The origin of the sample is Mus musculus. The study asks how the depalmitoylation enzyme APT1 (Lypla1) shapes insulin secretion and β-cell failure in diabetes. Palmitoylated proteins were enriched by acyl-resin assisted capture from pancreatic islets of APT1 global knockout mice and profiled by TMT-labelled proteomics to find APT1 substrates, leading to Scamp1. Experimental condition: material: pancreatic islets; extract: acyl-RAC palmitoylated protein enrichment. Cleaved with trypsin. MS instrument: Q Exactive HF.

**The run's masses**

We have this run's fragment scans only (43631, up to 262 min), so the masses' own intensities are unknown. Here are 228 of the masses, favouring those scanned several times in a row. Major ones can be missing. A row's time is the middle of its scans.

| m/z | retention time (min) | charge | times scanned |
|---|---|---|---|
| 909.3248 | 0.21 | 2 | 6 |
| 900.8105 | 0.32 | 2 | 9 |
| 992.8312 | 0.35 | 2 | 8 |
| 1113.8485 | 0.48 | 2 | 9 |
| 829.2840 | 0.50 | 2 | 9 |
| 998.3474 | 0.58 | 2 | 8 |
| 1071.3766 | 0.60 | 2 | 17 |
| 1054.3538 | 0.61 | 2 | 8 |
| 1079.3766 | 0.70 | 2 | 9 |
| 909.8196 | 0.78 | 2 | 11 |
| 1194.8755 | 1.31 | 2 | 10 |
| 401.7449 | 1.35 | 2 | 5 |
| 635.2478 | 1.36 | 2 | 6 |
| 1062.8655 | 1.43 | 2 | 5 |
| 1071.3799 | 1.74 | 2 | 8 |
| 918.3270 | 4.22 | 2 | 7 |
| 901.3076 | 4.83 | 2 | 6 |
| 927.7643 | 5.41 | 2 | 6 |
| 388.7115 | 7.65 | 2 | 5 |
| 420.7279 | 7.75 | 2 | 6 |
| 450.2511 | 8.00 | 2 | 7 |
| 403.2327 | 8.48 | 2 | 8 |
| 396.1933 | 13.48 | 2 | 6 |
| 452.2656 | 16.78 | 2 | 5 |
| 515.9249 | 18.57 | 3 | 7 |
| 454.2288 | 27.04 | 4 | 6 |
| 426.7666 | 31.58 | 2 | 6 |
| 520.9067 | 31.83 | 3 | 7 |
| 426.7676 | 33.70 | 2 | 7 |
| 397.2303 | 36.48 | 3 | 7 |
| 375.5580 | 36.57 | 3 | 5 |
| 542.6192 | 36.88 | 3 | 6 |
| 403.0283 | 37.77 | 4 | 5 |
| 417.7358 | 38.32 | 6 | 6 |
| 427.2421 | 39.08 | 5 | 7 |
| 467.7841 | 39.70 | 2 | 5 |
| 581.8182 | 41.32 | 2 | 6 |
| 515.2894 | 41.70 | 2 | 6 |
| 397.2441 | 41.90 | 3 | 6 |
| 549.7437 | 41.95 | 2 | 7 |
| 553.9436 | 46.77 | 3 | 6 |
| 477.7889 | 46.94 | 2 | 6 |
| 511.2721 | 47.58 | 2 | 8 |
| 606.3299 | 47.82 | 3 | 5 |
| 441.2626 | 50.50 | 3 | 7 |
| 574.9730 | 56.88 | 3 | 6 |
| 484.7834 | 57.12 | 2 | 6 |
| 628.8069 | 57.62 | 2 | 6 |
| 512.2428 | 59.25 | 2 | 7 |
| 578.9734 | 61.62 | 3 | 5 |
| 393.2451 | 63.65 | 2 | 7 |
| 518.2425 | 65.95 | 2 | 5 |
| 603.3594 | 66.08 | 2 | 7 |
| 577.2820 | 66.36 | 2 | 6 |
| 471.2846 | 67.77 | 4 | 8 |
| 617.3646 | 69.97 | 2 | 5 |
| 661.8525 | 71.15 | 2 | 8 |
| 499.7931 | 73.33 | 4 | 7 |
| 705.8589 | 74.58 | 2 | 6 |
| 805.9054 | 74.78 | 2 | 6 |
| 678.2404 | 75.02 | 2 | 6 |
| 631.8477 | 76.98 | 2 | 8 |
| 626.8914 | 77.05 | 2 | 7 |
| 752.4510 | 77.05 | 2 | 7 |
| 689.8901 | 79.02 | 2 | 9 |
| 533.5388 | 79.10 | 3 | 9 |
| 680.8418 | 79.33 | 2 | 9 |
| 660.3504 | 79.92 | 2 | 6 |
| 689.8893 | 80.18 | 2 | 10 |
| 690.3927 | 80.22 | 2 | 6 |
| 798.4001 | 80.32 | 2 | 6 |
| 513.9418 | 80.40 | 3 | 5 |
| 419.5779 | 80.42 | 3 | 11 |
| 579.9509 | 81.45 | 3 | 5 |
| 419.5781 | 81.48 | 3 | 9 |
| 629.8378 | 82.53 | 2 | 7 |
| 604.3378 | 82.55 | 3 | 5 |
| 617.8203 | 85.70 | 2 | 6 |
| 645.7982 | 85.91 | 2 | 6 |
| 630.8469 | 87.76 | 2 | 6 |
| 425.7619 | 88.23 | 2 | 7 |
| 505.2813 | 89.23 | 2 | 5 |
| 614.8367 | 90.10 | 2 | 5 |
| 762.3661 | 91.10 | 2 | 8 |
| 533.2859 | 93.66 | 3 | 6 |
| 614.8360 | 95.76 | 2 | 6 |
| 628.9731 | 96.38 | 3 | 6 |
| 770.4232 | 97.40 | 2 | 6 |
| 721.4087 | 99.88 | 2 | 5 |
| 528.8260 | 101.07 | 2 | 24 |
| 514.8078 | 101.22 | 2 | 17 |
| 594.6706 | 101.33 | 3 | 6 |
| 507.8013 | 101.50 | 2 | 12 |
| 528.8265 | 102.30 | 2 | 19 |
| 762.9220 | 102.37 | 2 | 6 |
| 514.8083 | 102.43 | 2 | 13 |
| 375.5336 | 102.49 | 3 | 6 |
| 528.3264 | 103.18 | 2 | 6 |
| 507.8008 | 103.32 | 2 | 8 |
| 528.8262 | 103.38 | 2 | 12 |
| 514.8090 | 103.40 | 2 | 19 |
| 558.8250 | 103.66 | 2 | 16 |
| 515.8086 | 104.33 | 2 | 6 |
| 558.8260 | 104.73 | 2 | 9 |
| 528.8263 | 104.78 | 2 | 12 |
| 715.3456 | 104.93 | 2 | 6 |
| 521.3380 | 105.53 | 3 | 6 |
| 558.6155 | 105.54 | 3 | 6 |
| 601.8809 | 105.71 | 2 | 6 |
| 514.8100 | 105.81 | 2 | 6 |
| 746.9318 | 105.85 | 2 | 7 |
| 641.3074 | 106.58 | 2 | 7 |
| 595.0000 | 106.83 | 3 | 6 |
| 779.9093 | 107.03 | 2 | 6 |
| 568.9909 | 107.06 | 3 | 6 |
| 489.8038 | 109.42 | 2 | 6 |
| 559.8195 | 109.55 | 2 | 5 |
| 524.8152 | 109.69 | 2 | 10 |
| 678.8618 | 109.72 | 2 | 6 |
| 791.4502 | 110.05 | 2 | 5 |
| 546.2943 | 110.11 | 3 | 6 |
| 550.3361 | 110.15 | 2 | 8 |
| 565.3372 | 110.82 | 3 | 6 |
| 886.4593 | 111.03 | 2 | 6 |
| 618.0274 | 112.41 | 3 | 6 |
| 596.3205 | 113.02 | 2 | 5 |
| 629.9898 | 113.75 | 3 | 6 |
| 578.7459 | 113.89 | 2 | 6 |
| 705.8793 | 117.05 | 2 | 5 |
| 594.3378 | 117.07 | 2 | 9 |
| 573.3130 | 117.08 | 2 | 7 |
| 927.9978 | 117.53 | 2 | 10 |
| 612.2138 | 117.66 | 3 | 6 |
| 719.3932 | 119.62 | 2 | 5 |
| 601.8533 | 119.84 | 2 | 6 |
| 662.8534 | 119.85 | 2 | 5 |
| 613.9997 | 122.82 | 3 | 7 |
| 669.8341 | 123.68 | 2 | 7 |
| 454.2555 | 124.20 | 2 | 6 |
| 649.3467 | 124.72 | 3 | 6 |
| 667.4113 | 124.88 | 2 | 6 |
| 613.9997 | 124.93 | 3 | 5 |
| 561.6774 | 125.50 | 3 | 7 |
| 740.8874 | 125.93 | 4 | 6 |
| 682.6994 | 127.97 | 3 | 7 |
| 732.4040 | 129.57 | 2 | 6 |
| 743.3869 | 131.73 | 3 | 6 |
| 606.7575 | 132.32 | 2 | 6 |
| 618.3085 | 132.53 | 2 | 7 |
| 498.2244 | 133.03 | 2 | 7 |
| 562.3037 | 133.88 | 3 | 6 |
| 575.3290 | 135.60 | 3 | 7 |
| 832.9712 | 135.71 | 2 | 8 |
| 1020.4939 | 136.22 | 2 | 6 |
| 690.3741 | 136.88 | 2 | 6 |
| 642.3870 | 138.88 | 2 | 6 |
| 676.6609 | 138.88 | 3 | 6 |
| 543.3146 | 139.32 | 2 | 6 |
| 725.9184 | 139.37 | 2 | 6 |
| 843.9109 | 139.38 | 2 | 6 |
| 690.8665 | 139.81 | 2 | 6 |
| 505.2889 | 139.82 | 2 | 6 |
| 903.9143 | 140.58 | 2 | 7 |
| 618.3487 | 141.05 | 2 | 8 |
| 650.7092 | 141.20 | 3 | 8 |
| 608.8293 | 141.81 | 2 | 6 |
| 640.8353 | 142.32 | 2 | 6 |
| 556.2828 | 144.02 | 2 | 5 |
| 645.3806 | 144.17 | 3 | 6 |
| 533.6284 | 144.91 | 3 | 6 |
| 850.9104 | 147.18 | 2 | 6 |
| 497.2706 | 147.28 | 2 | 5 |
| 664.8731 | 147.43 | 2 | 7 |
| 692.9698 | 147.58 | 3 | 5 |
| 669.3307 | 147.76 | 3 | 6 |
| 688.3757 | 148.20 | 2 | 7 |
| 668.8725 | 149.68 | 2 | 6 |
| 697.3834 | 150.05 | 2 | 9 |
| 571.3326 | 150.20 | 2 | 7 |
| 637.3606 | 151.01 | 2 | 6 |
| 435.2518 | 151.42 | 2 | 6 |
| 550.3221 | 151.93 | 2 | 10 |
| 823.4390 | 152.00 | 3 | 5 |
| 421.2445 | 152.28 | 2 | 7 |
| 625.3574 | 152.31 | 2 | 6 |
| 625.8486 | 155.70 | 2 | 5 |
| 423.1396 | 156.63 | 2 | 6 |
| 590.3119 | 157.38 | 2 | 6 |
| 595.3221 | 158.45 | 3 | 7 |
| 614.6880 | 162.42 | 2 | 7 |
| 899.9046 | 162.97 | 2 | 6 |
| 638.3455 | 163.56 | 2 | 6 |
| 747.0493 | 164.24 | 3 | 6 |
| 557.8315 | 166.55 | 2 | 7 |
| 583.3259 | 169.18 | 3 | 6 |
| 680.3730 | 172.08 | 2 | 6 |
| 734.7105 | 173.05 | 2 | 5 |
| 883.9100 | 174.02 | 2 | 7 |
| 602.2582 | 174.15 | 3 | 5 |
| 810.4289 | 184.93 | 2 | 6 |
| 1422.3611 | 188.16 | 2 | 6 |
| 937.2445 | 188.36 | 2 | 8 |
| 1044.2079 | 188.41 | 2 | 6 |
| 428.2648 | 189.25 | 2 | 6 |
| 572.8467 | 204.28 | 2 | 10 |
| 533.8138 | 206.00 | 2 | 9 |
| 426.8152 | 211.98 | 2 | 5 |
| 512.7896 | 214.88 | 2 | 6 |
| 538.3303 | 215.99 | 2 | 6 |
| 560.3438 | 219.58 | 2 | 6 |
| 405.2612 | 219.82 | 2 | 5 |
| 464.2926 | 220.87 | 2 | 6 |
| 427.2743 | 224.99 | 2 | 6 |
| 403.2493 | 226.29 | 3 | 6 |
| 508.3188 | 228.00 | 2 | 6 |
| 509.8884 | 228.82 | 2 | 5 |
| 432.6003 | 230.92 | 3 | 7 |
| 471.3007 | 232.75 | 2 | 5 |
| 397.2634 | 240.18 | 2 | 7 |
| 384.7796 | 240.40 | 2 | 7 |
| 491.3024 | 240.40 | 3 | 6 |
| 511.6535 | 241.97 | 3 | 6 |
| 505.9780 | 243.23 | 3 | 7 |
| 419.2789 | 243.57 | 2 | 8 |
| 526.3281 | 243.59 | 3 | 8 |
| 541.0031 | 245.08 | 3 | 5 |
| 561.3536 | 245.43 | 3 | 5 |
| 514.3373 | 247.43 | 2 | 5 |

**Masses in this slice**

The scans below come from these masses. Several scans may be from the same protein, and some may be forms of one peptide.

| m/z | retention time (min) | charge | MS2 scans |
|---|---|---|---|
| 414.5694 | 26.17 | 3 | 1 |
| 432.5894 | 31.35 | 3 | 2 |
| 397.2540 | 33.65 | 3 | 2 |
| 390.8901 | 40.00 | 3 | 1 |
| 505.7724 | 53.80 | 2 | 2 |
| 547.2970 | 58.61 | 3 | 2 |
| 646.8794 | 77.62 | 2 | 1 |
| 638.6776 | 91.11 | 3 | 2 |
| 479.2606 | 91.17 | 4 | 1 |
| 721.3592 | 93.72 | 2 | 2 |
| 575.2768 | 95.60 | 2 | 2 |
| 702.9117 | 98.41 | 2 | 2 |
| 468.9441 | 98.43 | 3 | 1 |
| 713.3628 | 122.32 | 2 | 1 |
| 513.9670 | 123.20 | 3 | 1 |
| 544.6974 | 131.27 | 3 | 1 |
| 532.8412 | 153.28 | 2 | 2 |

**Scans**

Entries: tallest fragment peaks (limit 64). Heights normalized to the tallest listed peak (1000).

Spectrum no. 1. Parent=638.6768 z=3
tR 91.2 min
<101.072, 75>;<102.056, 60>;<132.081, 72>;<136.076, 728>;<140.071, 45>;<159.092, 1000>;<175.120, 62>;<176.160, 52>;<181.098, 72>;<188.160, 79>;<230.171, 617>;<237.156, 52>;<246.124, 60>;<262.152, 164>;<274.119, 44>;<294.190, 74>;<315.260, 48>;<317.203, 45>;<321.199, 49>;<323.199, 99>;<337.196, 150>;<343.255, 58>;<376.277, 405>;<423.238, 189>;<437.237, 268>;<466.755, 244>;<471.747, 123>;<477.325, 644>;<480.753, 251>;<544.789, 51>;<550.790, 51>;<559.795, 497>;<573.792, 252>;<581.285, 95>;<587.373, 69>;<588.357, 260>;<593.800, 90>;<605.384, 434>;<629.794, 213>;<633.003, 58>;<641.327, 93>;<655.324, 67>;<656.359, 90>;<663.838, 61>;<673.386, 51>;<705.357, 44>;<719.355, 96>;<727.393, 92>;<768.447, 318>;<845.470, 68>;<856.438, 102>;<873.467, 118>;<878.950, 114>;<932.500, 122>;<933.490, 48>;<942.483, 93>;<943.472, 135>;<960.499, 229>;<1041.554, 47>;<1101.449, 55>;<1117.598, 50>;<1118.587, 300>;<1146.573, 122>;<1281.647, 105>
Potential peptides:
1. [+229.1629]-SRAEAESWYQTK[+229.1629], 0.99
Labelled peaks:
101.072  imm Q
102.056  imm E
136.076  imm Y
159.092  imm W
230.171  whole tag
237.156  b2^2
246.124  int(SW-CO)
274.119  int(SW)
294.190  y3-H2O^2
317.203  b1
337.196  b4^2
376.277  y1
437.237  b6^2
471.747  b7-H2O^2
477.325  y2
480.753  b7^2
573.792  b8^2
587.373  y3-H2O
588.357  y3-NH3
605.384  y3
633.003  precursor-NH3^3
655.324  b9^2
656.359  b4-NH3
673.386  b4
719.355  b10^2
727.393  b5-NH3
768.447  y4
845.470  a6
856.438  b6-NH3
873.467  b6
932.500  a7
942.483  b7-H2O
943.472  b7-NH3
960.499  b7
1041.554  y6
1118.587  a8
1146.573  b8

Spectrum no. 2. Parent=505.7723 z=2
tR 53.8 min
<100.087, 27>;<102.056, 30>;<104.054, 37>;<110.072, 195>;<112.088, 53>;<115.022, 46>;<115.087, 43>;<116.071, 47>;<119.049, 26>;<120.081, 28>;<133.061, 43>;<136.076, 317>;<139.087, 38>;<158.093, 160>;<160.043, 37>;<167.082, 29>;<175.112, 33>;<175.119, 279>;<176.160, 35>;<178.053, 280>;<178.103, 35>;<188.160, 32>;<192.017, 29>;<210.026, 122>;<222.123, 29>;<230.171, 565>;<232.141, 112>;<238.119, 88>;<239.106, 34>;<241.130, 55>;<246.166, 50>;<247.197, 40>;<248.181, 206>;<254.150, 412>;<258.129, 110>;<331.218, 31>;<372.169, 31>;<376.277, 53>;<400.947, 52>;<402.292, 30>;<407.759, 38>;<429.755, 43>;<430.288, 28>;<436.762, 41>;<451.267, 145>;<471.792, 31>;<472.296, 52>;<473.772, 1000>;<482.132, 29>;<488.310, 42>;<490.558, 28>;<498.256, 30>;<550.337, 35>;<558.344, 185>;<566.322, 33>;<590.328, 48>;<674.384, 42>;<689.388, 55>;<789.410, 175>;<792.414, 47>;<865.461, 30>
Potential peptides: no peptide assigned

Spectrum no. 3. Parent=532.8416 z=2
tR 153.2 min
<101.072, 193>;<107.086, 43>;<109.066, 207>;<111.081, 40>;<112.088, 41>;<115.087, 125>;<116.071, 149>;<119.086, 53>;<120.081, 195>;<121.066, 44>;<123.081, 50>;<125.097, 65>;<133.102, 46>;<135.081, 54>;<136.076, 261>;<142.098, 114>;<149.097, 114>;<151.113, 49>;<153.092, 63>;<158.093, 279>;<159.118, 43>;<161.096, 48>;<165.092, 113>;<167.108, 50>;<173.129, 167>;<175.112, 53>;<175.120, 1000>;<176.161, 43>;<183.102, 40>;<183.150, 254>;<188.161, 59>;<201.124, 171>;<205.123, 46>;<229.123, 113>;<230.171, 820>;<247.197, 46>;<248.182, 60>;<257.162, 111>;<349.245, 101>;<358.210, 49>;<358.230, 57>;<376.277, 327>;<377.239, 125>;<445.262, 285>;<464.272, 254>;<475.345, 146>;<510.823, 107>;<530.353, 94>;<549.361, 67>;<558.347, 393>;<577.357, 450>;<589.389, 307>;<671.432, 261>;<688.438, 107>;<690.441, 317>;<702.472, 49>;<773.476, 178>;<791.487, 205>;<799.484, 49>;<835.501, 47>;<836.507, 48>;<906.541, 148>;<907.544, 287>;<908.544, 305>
Potential peptides:
1. [+229.1629]-FSILTVR, 0.98
Source protein: Chymotrypsinogen B (P00767, Bos taurus), a common contaminant
Labelled peaks:
112.088  imm R-NH3
120.081  imm F
158.093  y1-NH3
175.120  y1
230.171  whole tag
257.162  y2-NH3
349.245  a1
358.210  y3-NH3
377.239  b1
464.272  b2
549.361  a3
577.357  b3
688.438  y6
690.441  b4
773.476  b5-H2O
791.487  b5

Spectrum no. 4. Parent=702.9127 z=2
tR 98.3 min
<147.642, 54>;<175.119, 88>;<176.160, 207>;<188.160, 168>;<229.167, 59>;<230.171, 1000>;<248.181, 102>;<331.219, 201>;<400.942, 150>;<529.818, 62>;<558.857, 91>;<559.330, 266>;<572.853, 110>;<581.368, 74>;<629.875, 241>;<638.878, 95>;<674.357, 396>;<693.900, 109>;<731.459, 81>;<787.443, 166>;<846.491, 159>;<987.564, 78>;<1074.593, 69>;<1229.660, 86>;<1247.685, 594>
Potential peptides:
1. [+229.1629]-TIDDLK[+229.1629]NQ, 0.99
Labelled peaks:
230.171  whole tag
331.219  b1
559.330  b3
572.853  b6^2
629.875  b7^2
674.357  b4
693.900  precursor-H2O^2
731.459  y4
787.443  b5
846.491  y5
1074.593  y7

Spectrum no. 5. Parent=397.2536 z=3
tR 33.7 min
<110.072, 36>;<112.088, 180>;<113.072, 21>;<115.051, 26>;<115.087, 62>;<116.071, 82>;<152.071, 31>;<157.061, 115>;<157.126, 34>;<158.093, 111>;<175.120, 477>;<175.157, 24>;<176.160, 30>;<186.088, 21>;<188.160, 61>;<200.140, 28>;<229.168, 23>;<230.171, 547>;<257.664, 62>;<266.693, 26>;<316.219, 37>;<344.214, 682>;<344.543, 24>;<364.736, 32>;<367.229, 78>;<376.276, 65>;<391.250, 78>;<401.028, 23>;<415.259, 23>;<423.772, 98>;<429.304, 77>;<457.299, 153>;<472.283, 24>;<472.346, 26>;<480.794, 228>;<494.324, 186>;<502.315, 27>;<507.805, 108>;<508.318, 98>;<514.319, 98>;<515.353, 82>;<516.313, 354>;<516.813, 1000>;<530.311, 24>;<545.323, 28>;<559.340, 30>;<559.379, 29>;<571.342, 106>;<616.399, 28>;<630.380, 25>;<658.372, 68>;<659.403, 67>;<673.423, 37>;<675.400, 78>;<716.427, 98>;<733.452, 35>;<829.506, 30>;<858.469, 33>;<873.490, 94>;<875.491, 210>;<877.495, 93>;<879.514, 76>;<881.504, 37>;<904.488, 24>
Potential peptides:
1. [+229.1629]-NLGGSK[+229.1629]R, 0.98
Labelled peaks:
112.088  imm R-NH3
158.093  y1-NH3
175.120  y1
230.171  whole tag
266.693  y2^2
316.219  a1
344.214  b1
367.229  y5^2
391.250  precursor-H2O^3
415.259  y6-NH3^2
423.772  y6^2
429.304  a2
457.299  b2
508.318  b6^2
514.319  b3
515.353  y2-NH3
559.340  int(GGSK[+229.1629])
571.342  b4
630.380  a5
658.372  b5
659.403  y4-NH3
716.427  y5-NH3
733.452  y5
829.506  y6-NH3

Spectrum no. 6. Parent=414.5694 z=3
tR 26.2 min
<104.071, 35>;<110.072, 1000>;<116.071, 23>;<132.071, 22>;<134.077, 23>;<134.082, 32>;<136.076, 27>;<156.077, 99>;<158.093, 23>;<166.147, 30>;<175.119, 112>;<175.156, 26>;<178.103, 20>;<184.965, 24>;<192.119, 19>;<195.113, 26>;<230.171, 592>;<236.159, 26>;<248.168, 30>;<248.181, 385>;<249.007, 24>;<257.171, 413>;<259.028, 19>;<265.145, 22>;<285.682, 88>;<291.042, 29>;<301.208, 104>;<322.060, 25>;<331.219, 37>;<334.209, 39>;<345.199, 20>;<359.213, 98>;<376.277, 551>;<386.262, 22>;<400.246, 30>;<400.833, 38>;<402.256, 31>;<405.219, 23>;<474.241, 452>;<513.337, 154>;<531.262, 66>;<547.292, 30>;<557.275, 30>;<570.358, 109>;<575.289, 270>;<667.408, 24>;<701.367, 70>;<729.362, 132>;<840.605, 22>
Potential peptides:
1. [+229.1629]-EDTPGHK[+229.1629], 0.99
Labelled peaks:
110.072  imm H
230.171  whole tag
257.171  y2^2
285.682  y3^2
331.219  a1
334.209  y4^2
359.213  b1
376.277  y1
474.241  b2
513.337  y2
547.292  a3
557.275  b3-H2O
570.358  y3
575.289  b3
667.408  y4
701.367  a5
729.362  b5

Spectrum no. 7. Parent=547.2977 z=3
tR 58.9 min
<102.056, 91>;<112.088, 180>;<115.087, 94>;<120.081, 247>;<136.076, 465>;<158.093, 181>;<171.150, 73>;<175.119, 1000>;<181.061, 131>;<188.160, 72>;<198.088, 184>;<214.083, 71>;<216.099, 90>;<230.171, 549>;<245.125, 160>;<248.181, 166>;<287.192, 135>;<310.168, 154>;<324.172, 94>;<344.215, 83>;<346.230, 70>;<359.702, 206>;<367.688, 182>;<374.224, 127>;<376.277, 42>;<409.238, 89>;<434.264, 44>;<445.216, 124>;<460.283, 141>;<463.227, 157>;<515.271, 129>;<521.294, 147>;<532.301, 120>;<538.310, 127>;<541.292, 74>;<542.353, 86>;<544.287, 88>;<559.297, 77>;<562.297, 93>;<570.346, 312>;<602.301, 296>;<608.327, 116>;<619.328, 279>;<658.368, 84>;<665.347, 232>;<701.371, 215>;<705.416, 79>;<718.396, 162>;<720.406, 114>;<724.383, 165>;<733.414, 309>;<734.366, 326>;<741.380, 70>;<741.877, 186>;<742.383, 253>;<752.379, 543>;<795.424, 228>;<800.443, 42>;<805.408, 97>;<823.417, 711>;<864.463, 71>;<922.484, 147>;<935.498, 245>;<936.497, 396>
Potential peptides:
1. [+229.1629]-GFSSGSAVVSGGSRR, 0.99
Labelled peaks:
112.088  imm R-NH3
120.081  imm F
158.093  y1-NH3
175.119  y1
198.088  int(GSA-H2O)
216.099  int(GSA)
230.171  whole tag
287.192  b1
310.168  y6^2
359.702  y7^2
409.238  y8^2
434.264  b2
515.271  y5-NH3
521.294  b3
532.301  y5
541.292  precursor-H2O^3
602.301  y6-NH3
608.327  b4
619.328  y6
665.347  b5
701.371  y7-NH3
718.396  y7
724.383  b14-H2O^2
734.366  b6-H2O
752.379  b6
795.424  a7
800.443  y8-NH3
805.408  b7-H2O
823.417  b7
922.484  b8

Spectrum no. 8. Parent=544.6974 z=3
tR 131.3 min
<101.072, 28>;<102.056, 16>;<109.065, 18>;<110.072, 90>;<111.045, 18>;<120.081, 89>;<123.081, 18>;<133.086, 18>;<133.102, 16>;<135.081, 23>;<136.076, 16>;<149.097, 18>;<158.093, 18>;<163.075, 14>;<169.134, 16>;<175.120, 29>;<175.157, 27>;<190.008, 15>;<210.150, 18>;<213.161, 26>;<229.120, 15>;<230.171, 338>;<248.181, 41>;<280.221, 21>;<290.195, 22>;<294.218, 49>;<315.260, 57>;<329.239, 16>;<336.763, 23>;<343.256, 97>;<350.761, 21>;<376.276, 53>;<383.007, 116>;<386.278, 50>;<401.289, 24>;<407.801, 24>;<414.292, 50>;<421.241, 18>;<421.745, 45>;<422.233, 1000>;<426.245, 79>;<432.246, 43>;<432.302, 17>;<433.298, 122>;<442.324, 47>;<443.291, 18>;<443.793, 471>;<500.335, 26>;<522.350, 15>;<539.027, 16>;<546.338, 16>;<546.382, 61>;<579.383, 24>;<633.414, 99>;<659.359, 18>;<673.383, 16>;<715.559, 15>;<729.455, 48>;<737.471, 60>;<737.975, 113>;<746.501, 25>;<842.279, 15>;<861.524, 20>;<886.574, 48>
Potential peptides:
1. [+229.1629]-K[+229.1629]LADISLGK[+229.1629], 0.99
Labelled peaks:
230.171  whole tag
294.218  b1^2
350.761  b2^2
376.276  y1
386.278  b3^2
433.298  y2
443.793  b4^2
500.335  b5^2
546.382  y3
633.414  y4
746.501  y5
861.524  y6
886.574  b4

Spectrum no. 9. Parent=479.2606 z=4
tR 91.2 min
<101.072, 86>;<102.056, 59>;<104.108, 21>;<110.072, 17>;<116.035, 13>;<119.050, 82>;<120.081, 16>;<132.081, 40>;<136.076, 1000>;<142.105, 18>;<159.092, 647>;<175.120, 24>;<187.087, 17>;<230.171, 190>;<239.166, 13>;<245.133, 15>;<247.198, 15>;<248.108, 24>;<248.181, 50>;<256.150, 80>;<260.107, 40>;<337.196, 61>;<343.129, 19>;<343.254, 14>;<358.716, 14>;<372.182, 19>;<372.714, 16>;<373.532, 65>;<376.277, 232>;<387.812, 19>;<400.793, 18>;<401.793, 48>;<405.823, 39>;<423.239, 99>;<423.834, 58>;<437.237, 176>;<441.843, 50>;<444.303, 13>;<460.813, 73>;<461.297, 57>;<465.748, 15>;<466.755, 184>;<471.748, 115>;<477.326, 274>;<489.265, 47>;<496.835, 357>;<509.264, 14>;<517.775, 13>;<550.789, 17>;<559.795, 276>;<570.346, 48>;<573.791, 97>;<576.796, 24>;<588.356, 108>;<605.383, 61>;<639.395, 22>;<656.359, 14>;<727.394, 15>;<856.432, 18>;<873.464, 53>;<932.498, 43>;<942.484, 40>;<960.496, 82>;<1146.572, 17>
The same neutral mass as scan 1, in a different charge state and at about the same time. Shared peaks include scan 1's b6, b6^2, b7, b8, b8^2, y1, y2 and y3.
Potential peptides:
1. [+229.1629]-SRAEAESWYQTK[+229.1629], 0.99
Labelled peaks:
101.072  imm Q
102.056  imm E
136.076  imm Y
159.092  imm W
230.171  whole tag
239.166  y2^2
337.196  b4^2
372.714  b5^2
376.277  y1
437.237  b6^2
471.748  b7-H2O^2
477.326  y2
573.791  b8^2
576.796  y7-H2O^2
588.356  y3-NH3
605.383  y3
656.359  b4-NH3
727.394  b5-NH3
856.432  b6-NH3
873.464  b6
932.498  a7
942.484  b7-H2O
960.496  b7
1146.572  b8

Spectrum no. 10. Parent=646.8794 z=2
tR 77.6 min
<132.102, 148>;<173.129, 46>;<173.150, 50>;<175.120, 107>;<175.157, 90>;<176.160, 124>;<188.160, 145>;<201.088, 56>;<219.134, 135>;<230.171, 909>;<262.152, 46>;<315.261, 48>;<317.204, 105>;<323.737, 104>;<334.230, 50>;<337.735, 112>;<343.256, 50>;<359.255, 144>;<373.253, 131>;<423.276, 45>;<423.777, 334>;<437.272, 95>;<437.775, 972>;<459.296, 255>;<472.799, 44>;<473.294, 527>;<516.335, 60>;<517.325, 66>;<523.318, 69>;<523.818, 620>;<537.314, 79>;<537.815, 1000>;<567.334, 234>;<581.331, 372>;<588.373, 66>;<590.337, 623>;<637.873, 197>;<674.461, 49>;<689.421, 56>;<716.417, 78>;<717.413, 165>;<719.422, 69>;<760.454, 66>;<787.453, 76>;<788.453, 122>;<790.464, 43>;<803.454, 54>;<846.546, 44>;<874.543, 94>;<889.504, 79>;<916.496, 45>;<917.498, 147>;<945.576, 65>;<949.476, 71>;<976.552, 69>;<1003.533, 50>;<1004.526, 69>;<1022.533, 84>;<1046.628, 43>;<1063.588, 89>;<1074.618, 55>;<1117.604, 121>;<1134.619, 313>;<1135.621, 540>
Potential peptides:
1. [+229.1629]-SK[+229.1629]AEAESL, 0.98
Labelled peaks:
132.102  y1
219.134  y2
230.171  whole tag
317.204  b1
437.775  b4^2
473.294  b5^2
537.815  b6^2
581.331  b7^2
637.873  precursor-H2O^2
674.461  b2
846.546  a4
874.543  b4
945.576  b5
976.552  y7
1046.628  a6
1074.618  b6

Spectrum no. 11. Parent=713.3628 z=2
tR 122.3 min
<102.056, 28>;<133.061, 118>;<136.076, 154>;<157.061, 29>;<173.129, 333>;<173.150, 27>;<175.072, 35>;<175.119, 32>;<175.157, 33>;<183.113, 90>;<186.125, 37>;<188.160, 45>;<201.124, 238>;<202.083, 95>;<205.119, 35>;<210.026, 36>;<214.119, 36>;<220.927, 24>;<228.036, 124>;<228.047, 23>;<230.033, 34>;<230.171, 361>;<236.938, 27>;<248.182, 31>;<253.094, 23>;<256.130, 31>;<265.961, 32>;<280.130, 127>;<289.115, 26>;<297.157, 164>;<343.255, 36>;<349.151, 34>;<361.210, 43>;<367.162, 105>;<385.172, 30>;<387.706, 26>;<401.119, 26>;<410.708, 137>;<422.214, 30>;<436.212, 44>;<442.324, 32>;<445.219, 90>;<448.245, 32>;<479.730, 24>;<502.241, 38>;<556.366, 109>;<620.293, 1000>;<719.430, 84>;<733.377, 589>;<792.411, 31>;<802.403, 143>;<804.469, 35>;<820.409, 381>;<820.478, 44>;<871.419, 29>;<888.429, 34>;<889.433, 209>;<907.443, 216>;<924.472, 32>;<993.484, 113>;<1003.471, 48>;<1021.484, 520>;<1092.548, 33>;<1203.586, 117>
Potential peptides:
1. [+229.1629]-MSGDLSSNVTVS, 0.99
Labelled peaks:
157.061  int(SS-H2O)
173.129  int(LS-CO)
175.072  int(SS)
183.113  int(LS-H2O)
186.125  int(NV-CO)
201.124  int(LS)
202.083  int(SN)
205.119  y2
214.119  int(NV)
230.171  whole tag
289.115  int(SSN)
361.210  b1
448.245  b2
620.293  b4
733.377  b5
792.411  a6
802.403  b6-H2O
820.409  b6
889.433  b7-H2O
907.443  b7
993.484  a8
1003.471  b8-H2O
1021.484  b8
1203.586  b10-H2O

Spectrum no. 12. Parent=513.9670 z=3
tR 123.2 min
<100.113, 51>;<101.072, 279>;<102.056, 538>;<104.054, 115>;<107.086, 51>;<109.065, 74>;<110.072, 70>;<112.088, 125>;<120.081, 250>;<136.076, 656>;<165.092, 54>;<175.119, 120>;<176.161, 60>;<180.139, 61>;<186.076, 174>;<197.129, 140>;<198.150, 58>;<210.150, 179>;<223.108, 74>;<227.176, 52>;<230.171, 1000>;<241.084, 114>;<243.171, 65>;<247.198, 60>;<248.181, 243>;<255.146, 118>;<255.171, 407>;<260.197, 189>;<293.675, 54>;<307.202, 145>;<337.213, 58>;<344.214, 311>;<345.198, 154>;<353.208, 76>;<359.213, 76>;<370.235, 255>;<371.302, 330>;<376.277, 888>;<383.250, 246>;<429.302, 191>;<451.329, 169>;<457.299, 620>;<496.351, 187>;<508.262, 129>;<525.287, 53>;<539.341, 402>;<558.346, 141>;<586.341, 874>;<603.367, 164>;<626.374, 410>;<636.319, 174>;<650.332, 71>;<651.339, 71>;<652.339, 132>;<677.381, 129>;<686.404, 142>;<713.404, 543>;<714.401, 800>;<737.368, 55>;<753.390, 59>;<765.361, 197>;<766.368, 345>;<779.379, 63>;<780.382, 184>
Potential peptides:
1. [+229.1629]-NIEQISSYK[+229.1629], 0.99
Labelled peaks:
101.072  imm Q
102.056  imm E
136.076  imm Y
230.171  whole tag
344.214  b1
376.277  y1
429.302  a2
457.299  b2
539.341  y2
558.346  a3
586.341  b3
626.374  y3
686.404  a4
713.404  y4
714.401  b4

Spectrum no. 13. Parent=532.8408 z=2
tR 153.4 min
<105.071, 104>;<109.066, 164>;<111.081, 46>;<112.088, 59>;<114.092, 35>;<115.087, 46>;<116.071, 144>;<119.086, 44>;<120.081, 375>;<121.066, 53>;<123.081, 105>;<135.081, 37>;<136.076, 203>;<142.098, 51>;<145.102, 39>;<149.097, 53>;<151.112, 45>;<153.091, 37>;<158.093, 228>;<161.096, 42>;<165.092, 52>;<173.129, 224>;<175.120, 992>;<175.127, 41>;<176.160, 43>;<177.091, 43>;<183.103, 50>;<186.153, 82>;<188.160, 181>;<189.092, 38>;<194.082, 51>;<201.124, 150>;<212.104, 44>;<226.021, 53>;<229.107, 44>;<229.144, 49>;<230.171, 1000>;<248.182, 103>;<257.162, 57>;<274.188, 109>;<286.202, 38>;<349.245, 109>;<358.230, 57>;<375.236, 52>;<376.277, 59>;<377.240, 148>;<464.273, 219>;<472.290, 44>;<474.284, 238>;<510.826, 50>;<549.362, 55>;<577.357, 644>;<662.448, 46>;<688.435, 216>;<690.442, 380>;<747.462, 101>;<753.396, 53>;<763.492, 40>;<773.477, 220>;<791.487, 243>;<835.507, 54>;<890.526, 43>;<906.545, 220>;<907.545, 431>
Same precursor as scan 3 and at about the same time. Recurring here: scan 3's b1, b2, b3, b4, b5, y1 and y6.
Potential peptides:
1. [+229.1629]-FSILTVR, 0.95
Source protein: Chymotrypsinogen B (P00767, Bos taurus), a common contaminant
Labelled peaks:
112.088  imm R-NH3
120.081  imm F
158.093  y1-NH3
173.129  int(SI-CO)
175.120  y1
201.124  int(SI)
230.171  whole tag
257.162  y2-NH3
274.188  y2
349.245  a1
375.236  y3
377.240  b1
464.273  b2
549.362  a3
577.357  b3
662.448  a4
688.435  y6
690.442  b4
763.492  a5
773.477  b5-H2O
791.487  b5

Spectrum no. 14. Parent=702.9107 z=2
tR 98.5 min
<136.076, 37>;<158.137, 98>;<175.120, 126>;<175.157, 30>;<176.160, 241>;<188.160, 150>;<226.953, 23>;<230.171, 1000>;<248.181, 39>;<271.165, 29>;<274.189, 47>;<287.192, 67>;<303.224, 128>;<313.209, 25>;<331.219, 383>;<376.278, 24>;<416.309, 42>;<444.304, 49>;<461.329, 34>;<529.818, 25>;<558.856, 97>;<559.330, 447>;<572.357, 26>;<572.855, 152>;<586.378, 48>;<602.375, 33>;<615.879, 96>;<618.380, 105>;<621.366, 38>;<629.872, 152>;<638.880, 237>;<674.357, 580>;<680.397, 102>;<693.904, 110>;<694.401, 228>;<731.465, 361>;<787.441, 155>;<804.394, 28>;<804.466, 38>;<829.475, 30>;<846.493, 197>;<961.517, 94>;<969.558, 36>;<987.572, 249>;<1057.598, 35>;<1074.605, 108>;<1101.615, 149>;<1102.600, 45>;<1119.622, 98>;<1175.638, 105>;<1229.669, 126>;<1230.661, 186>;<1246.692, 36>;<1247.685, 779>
Same precursor as scan 4 and at about the same time. Recurring here: scan 4's b3, b4, b5, b6^2, b7^2, y4, y5 and y7.
Potential peptides:
1. [+229.1629]-TIDDLK[+229.1629]NQ, 0.99
Labelled peaks:
230.171  whole tag
303.224  a1
331.219  b1
416.309  a2
444.304  b2
559.330  b3
572.855  b6^2
586.378  int(DLK[+229.1629])
618.380  y3
621.366  b7-NH3^2
629.872  b7^2
674.357  b4
693.904  precursor-H2O^2
694.401  precursor-NH3^2
731.465  y4
787.441  b5
846.493  y5
961.517  y6
1074.605  y7

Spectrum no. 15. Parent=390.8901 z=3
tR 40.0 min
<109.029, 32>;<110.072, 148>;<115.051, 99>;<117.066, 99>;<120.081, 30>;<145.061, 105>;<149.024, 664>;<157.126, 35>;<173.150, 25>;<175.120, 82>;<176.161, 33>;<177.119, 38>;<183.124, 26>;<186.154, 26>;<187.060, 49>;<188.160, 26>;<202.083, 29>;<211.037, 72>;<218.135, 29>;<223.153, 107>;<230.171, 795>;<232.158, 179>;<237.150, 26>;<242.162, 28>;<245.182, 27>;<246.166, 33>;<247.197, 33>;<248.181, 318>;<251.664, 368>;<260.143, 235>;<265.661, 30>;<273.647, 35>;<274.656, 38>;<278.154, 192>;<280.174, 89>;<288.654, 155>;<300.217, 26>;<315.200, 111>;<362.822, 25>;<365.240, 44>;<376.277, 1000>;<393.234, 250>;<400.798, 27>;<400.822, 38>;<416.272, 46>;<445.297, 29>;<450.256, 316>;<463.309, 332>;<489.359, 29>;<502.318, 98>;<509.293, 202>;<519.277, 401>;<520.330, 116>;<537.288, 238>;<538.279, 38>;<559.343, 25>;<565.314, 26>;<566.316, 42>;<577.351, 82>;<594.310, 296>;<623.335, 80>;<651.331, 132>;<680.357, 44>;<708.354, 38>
Potential peptides:
1. [+229.1629]-YGSGGGSK[+229.1629], 0.99
Labelled peaks:
115.051  int(GG)
117.066  int(GS-CO)
145.061  int(GS)
202.083  int(GSG)
223.153  y2-H2O^2
230.171  whole tag
232.158  y2^2
251.664  y3-H2O^2
280.174  y4-H2O^2
365.240  a1
376.277  y1
393.234  b1
445.297  y2-H2O
450.256  b2
463.309  y2
502.318  y3-H2O
509.293  a3
519.277  b3-H2O
520.330  y3
537.288  b3
559.343  y4-H2O
566.316  a4
577.351  y4
594.310  b4
623.335  a5
651.331  b5
680.357  a6
708.354  b6

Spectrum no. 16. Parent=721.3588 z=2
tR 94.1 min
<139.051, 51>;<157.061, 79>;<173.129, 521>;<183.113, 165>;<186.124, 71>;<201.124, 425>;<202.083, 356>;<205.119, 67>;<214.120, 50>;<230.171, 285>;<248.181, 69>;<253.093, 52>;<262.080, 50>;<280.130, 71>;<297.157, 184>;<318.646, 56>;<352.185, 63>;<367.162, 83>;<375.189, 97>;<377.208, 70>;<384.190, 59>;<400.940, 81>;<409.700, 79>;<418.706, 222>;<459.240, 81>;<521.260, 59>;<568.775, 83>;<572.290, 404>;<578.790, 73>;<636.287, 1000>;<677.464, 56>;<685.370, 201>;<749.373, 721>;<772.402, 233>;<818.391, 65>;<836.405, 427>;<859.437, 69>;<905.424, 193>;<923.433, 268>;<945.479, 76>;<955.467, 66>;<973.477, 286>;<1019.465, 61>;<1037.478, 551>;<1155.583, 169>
Relative to scan 11, this peptide measures about 15.99 Da heavier. Shared peaks include that scan's y2. Shifted by that mass: that scan's b1 to 377.208, b4 to 636.287, b5 to 749.373, b6 to 836.405, b7 to 923.433.
Potential peptides:
1. [+229.1629]-M[+15.9949]SGDLSSNVTVS, 0.99
Labelled peaks:
173.129  int(LS-CO)
183.113  int(LS-H2O)
186.124  int(NV-CO)
201.124  int(LS)
202.083  int(SN)
205.119  y2
214.120  int(NV)
230.171  whole tag
377.208  b1
521.260  b3
572.290  b4-CH4SO
636.287  b4
685.370  b5-CH4SO
749.373  b5
772.402  b6-CH4SO
818.391  b6-H2O
836.405  b6
859.437  b7-CH4SO
905.424  b7-H2O
923.433  b7
973.477  b8-CH4SO
1019.465  b8-H2O
1037.478  b8

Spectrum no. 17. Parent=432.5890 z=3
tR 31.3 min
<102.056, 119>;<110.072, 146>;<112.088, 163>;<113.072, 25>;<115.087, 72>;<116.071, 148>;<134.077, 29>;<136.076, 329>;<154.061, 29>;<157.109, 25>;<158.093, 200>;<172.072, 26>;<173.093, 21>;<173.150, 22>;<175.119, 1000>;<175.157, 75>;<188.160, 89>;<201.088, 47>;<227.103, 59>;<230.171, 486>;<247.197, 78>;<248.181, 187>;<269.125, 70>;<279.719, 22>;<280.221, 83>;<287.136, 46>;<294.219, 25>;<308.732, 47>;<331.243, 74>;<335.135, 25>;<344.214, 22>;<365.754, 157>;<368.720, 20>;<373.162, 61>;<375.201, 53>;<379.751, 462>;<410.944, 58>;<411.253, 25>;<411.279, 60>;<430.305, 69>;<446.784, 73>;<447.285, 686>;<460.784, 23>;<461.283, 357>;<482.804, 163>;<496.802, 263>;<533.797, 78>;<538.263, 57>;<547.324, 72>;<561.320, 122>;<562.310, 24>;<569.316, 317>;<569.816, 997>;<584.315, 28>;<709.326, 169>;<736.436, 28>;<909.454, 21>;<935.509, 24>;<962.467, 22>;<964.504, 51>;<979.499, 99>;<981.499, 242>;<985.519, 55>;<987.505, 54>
Potential peptides:
1. [+229.1629]-K[+229.1629]GNYAER, 0.98
Source protein: Histone H2A.J (H2aj, Q8R1M2) (or a close relative)
Labelled peaks:
102.056  imm E
112.088  imm R-NH3
136.076  imm Y
157.109  y1-H2O
158.093  y1-NH3
175.119  y1
230.171  whole tag
287.136  y2-NH3
294.219  b1^2
335.135  int(GNY)
375.201  y3
379.751  b3^2
461.283  b4^2
496.802  b5^2
538.263  y4
561.320  b6^2
709.326  y6

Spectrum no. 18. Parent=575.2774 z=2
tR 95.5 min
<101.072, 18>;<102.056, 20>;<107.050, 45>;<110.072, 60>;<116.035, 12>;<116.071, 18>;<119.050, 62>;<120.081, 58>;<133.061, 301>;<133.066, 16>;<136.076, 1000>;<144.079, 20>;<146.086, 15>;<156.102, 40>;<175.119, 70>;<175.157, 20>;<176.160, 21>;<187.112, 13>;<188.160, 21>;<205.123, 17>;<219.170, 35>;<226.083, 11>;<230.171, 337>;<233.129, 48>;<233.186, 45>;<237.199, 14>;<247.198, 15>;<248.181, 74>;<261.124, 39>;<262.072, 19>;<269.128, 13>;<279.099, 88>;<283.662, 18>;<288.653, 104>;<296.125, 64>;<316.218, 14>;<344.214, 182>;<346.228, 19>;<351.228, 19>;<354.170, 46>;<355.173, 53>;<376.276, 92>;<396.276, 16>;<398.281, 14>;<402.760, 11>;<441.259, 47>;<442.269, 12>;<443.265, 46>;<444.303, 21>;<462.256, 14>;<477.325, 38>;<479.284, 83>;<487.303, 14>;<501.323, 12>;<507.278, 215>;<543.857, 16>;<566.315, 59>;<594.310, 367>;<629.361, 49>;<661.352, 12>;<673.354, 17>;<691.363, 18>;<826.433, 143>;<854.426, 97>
Potential peptides: no confident match

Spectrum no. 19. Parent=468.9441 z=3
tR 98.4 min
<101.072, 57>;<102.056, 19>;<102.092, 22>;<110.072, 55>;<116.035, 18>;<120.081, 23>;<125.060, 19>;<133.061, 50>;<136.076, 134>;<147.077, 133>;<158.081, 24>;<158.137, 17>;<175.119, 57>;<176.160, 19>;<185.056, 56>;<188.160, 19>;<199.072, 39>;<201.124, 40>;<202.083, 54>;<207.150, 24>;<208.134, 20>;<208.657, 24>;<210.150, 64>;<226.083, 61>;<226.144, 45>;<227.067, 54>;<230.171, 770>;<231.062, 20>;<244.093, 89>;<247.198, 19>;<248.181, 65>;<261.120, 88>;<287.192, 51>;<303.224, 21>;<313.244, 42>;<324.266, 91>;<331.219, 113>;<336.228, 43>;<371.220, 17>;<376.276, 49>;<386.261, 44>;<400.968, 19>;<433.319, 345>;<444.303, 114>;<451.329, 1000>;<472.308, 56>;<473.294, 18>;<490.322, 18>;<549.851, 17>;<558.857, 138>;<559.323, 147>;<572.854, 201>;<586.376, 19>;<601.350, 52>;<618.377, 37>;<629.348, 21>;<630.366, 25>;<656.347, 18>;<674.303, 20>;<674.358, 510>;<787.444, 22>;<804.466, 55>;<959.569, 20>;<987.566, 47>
The same neutral mass as scan 4, in a different charge state and at about the same time. The peaks in common include scan 4's b1, b4, b5 and b6^2.
Potential peptides:
1. [+229.1629]-TIDDLK[+229.1629]NQ, 0.99
Labelled peaks:
101.072  imm Q
147.077  y1
230.171  whole tag
244.093  y2-NH3
261.120  y2
303.224  a1
331.219  b1
444.303  b2
572.854  b6^2
586.376  int(DLK[+229.1629])
601.350  y3-NH3
618.377  y3
656.347  b4-H2O
674.358  b4
787.444  b5

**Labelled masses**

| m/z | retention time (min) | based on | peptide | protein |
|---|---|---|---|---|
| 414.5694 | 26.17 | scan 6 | [+229.1629]-EDTPGHK[+229.1629] | - |
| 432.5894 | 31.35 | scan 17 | [+229.1629]-K[+229.1629]GNYAER | H2aj (or a close relative) |
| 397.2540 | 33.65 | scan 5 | [+229.1629]-NLGGSK[+229.1629]R | - |
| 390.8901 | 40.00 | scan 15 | [+229.1629]-YGSGGGSK[+229.1629] | - |
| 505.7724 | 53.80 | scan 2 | unknown | - |
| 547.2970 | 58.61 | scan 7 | [+229.1629]-GFSSGSAVVSGGSRR | - |
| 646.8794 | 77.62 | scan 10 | [+229.1629]-SK[+229.1629]AEAESL | - |
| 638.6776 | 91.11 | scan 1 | [+229.1629]-SRAEAESWYQTK[+229.1629] | - |
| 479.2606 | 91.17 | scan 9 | [+229.1629]-SRAEAESWYQTK[+229.1629] | - |
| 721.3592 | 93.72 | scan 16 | [+229.1629]-M[+15.9949]SGDLSSNVTVS | - |
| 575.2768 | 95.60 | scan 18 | unknown | - |
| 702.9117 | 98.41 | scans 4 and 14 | [+229.1629]-TIDDLK[+229.1629]NQ | - |
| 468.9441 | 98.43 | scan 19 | [+229.1629]-TIDDLK[+229.1629]NQ | - |
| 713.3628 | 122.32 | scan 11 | [+229.1629]-MSGDLSSNVTVS | - |
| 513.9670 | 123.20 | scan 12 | [+229.1629]-NIEQISSYK[+229.1629] | - |
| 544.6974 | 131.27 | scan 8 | [+229.1629]-K[+229.1629]LADISLGK[+229.1629] | - |
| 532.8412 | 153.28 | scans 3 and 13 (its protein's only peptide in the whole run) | [+229.1629]-FSILTVR | Chymotrypsinogen B (P00767) of Bos taurus, a contaminant (rests on one peptide) |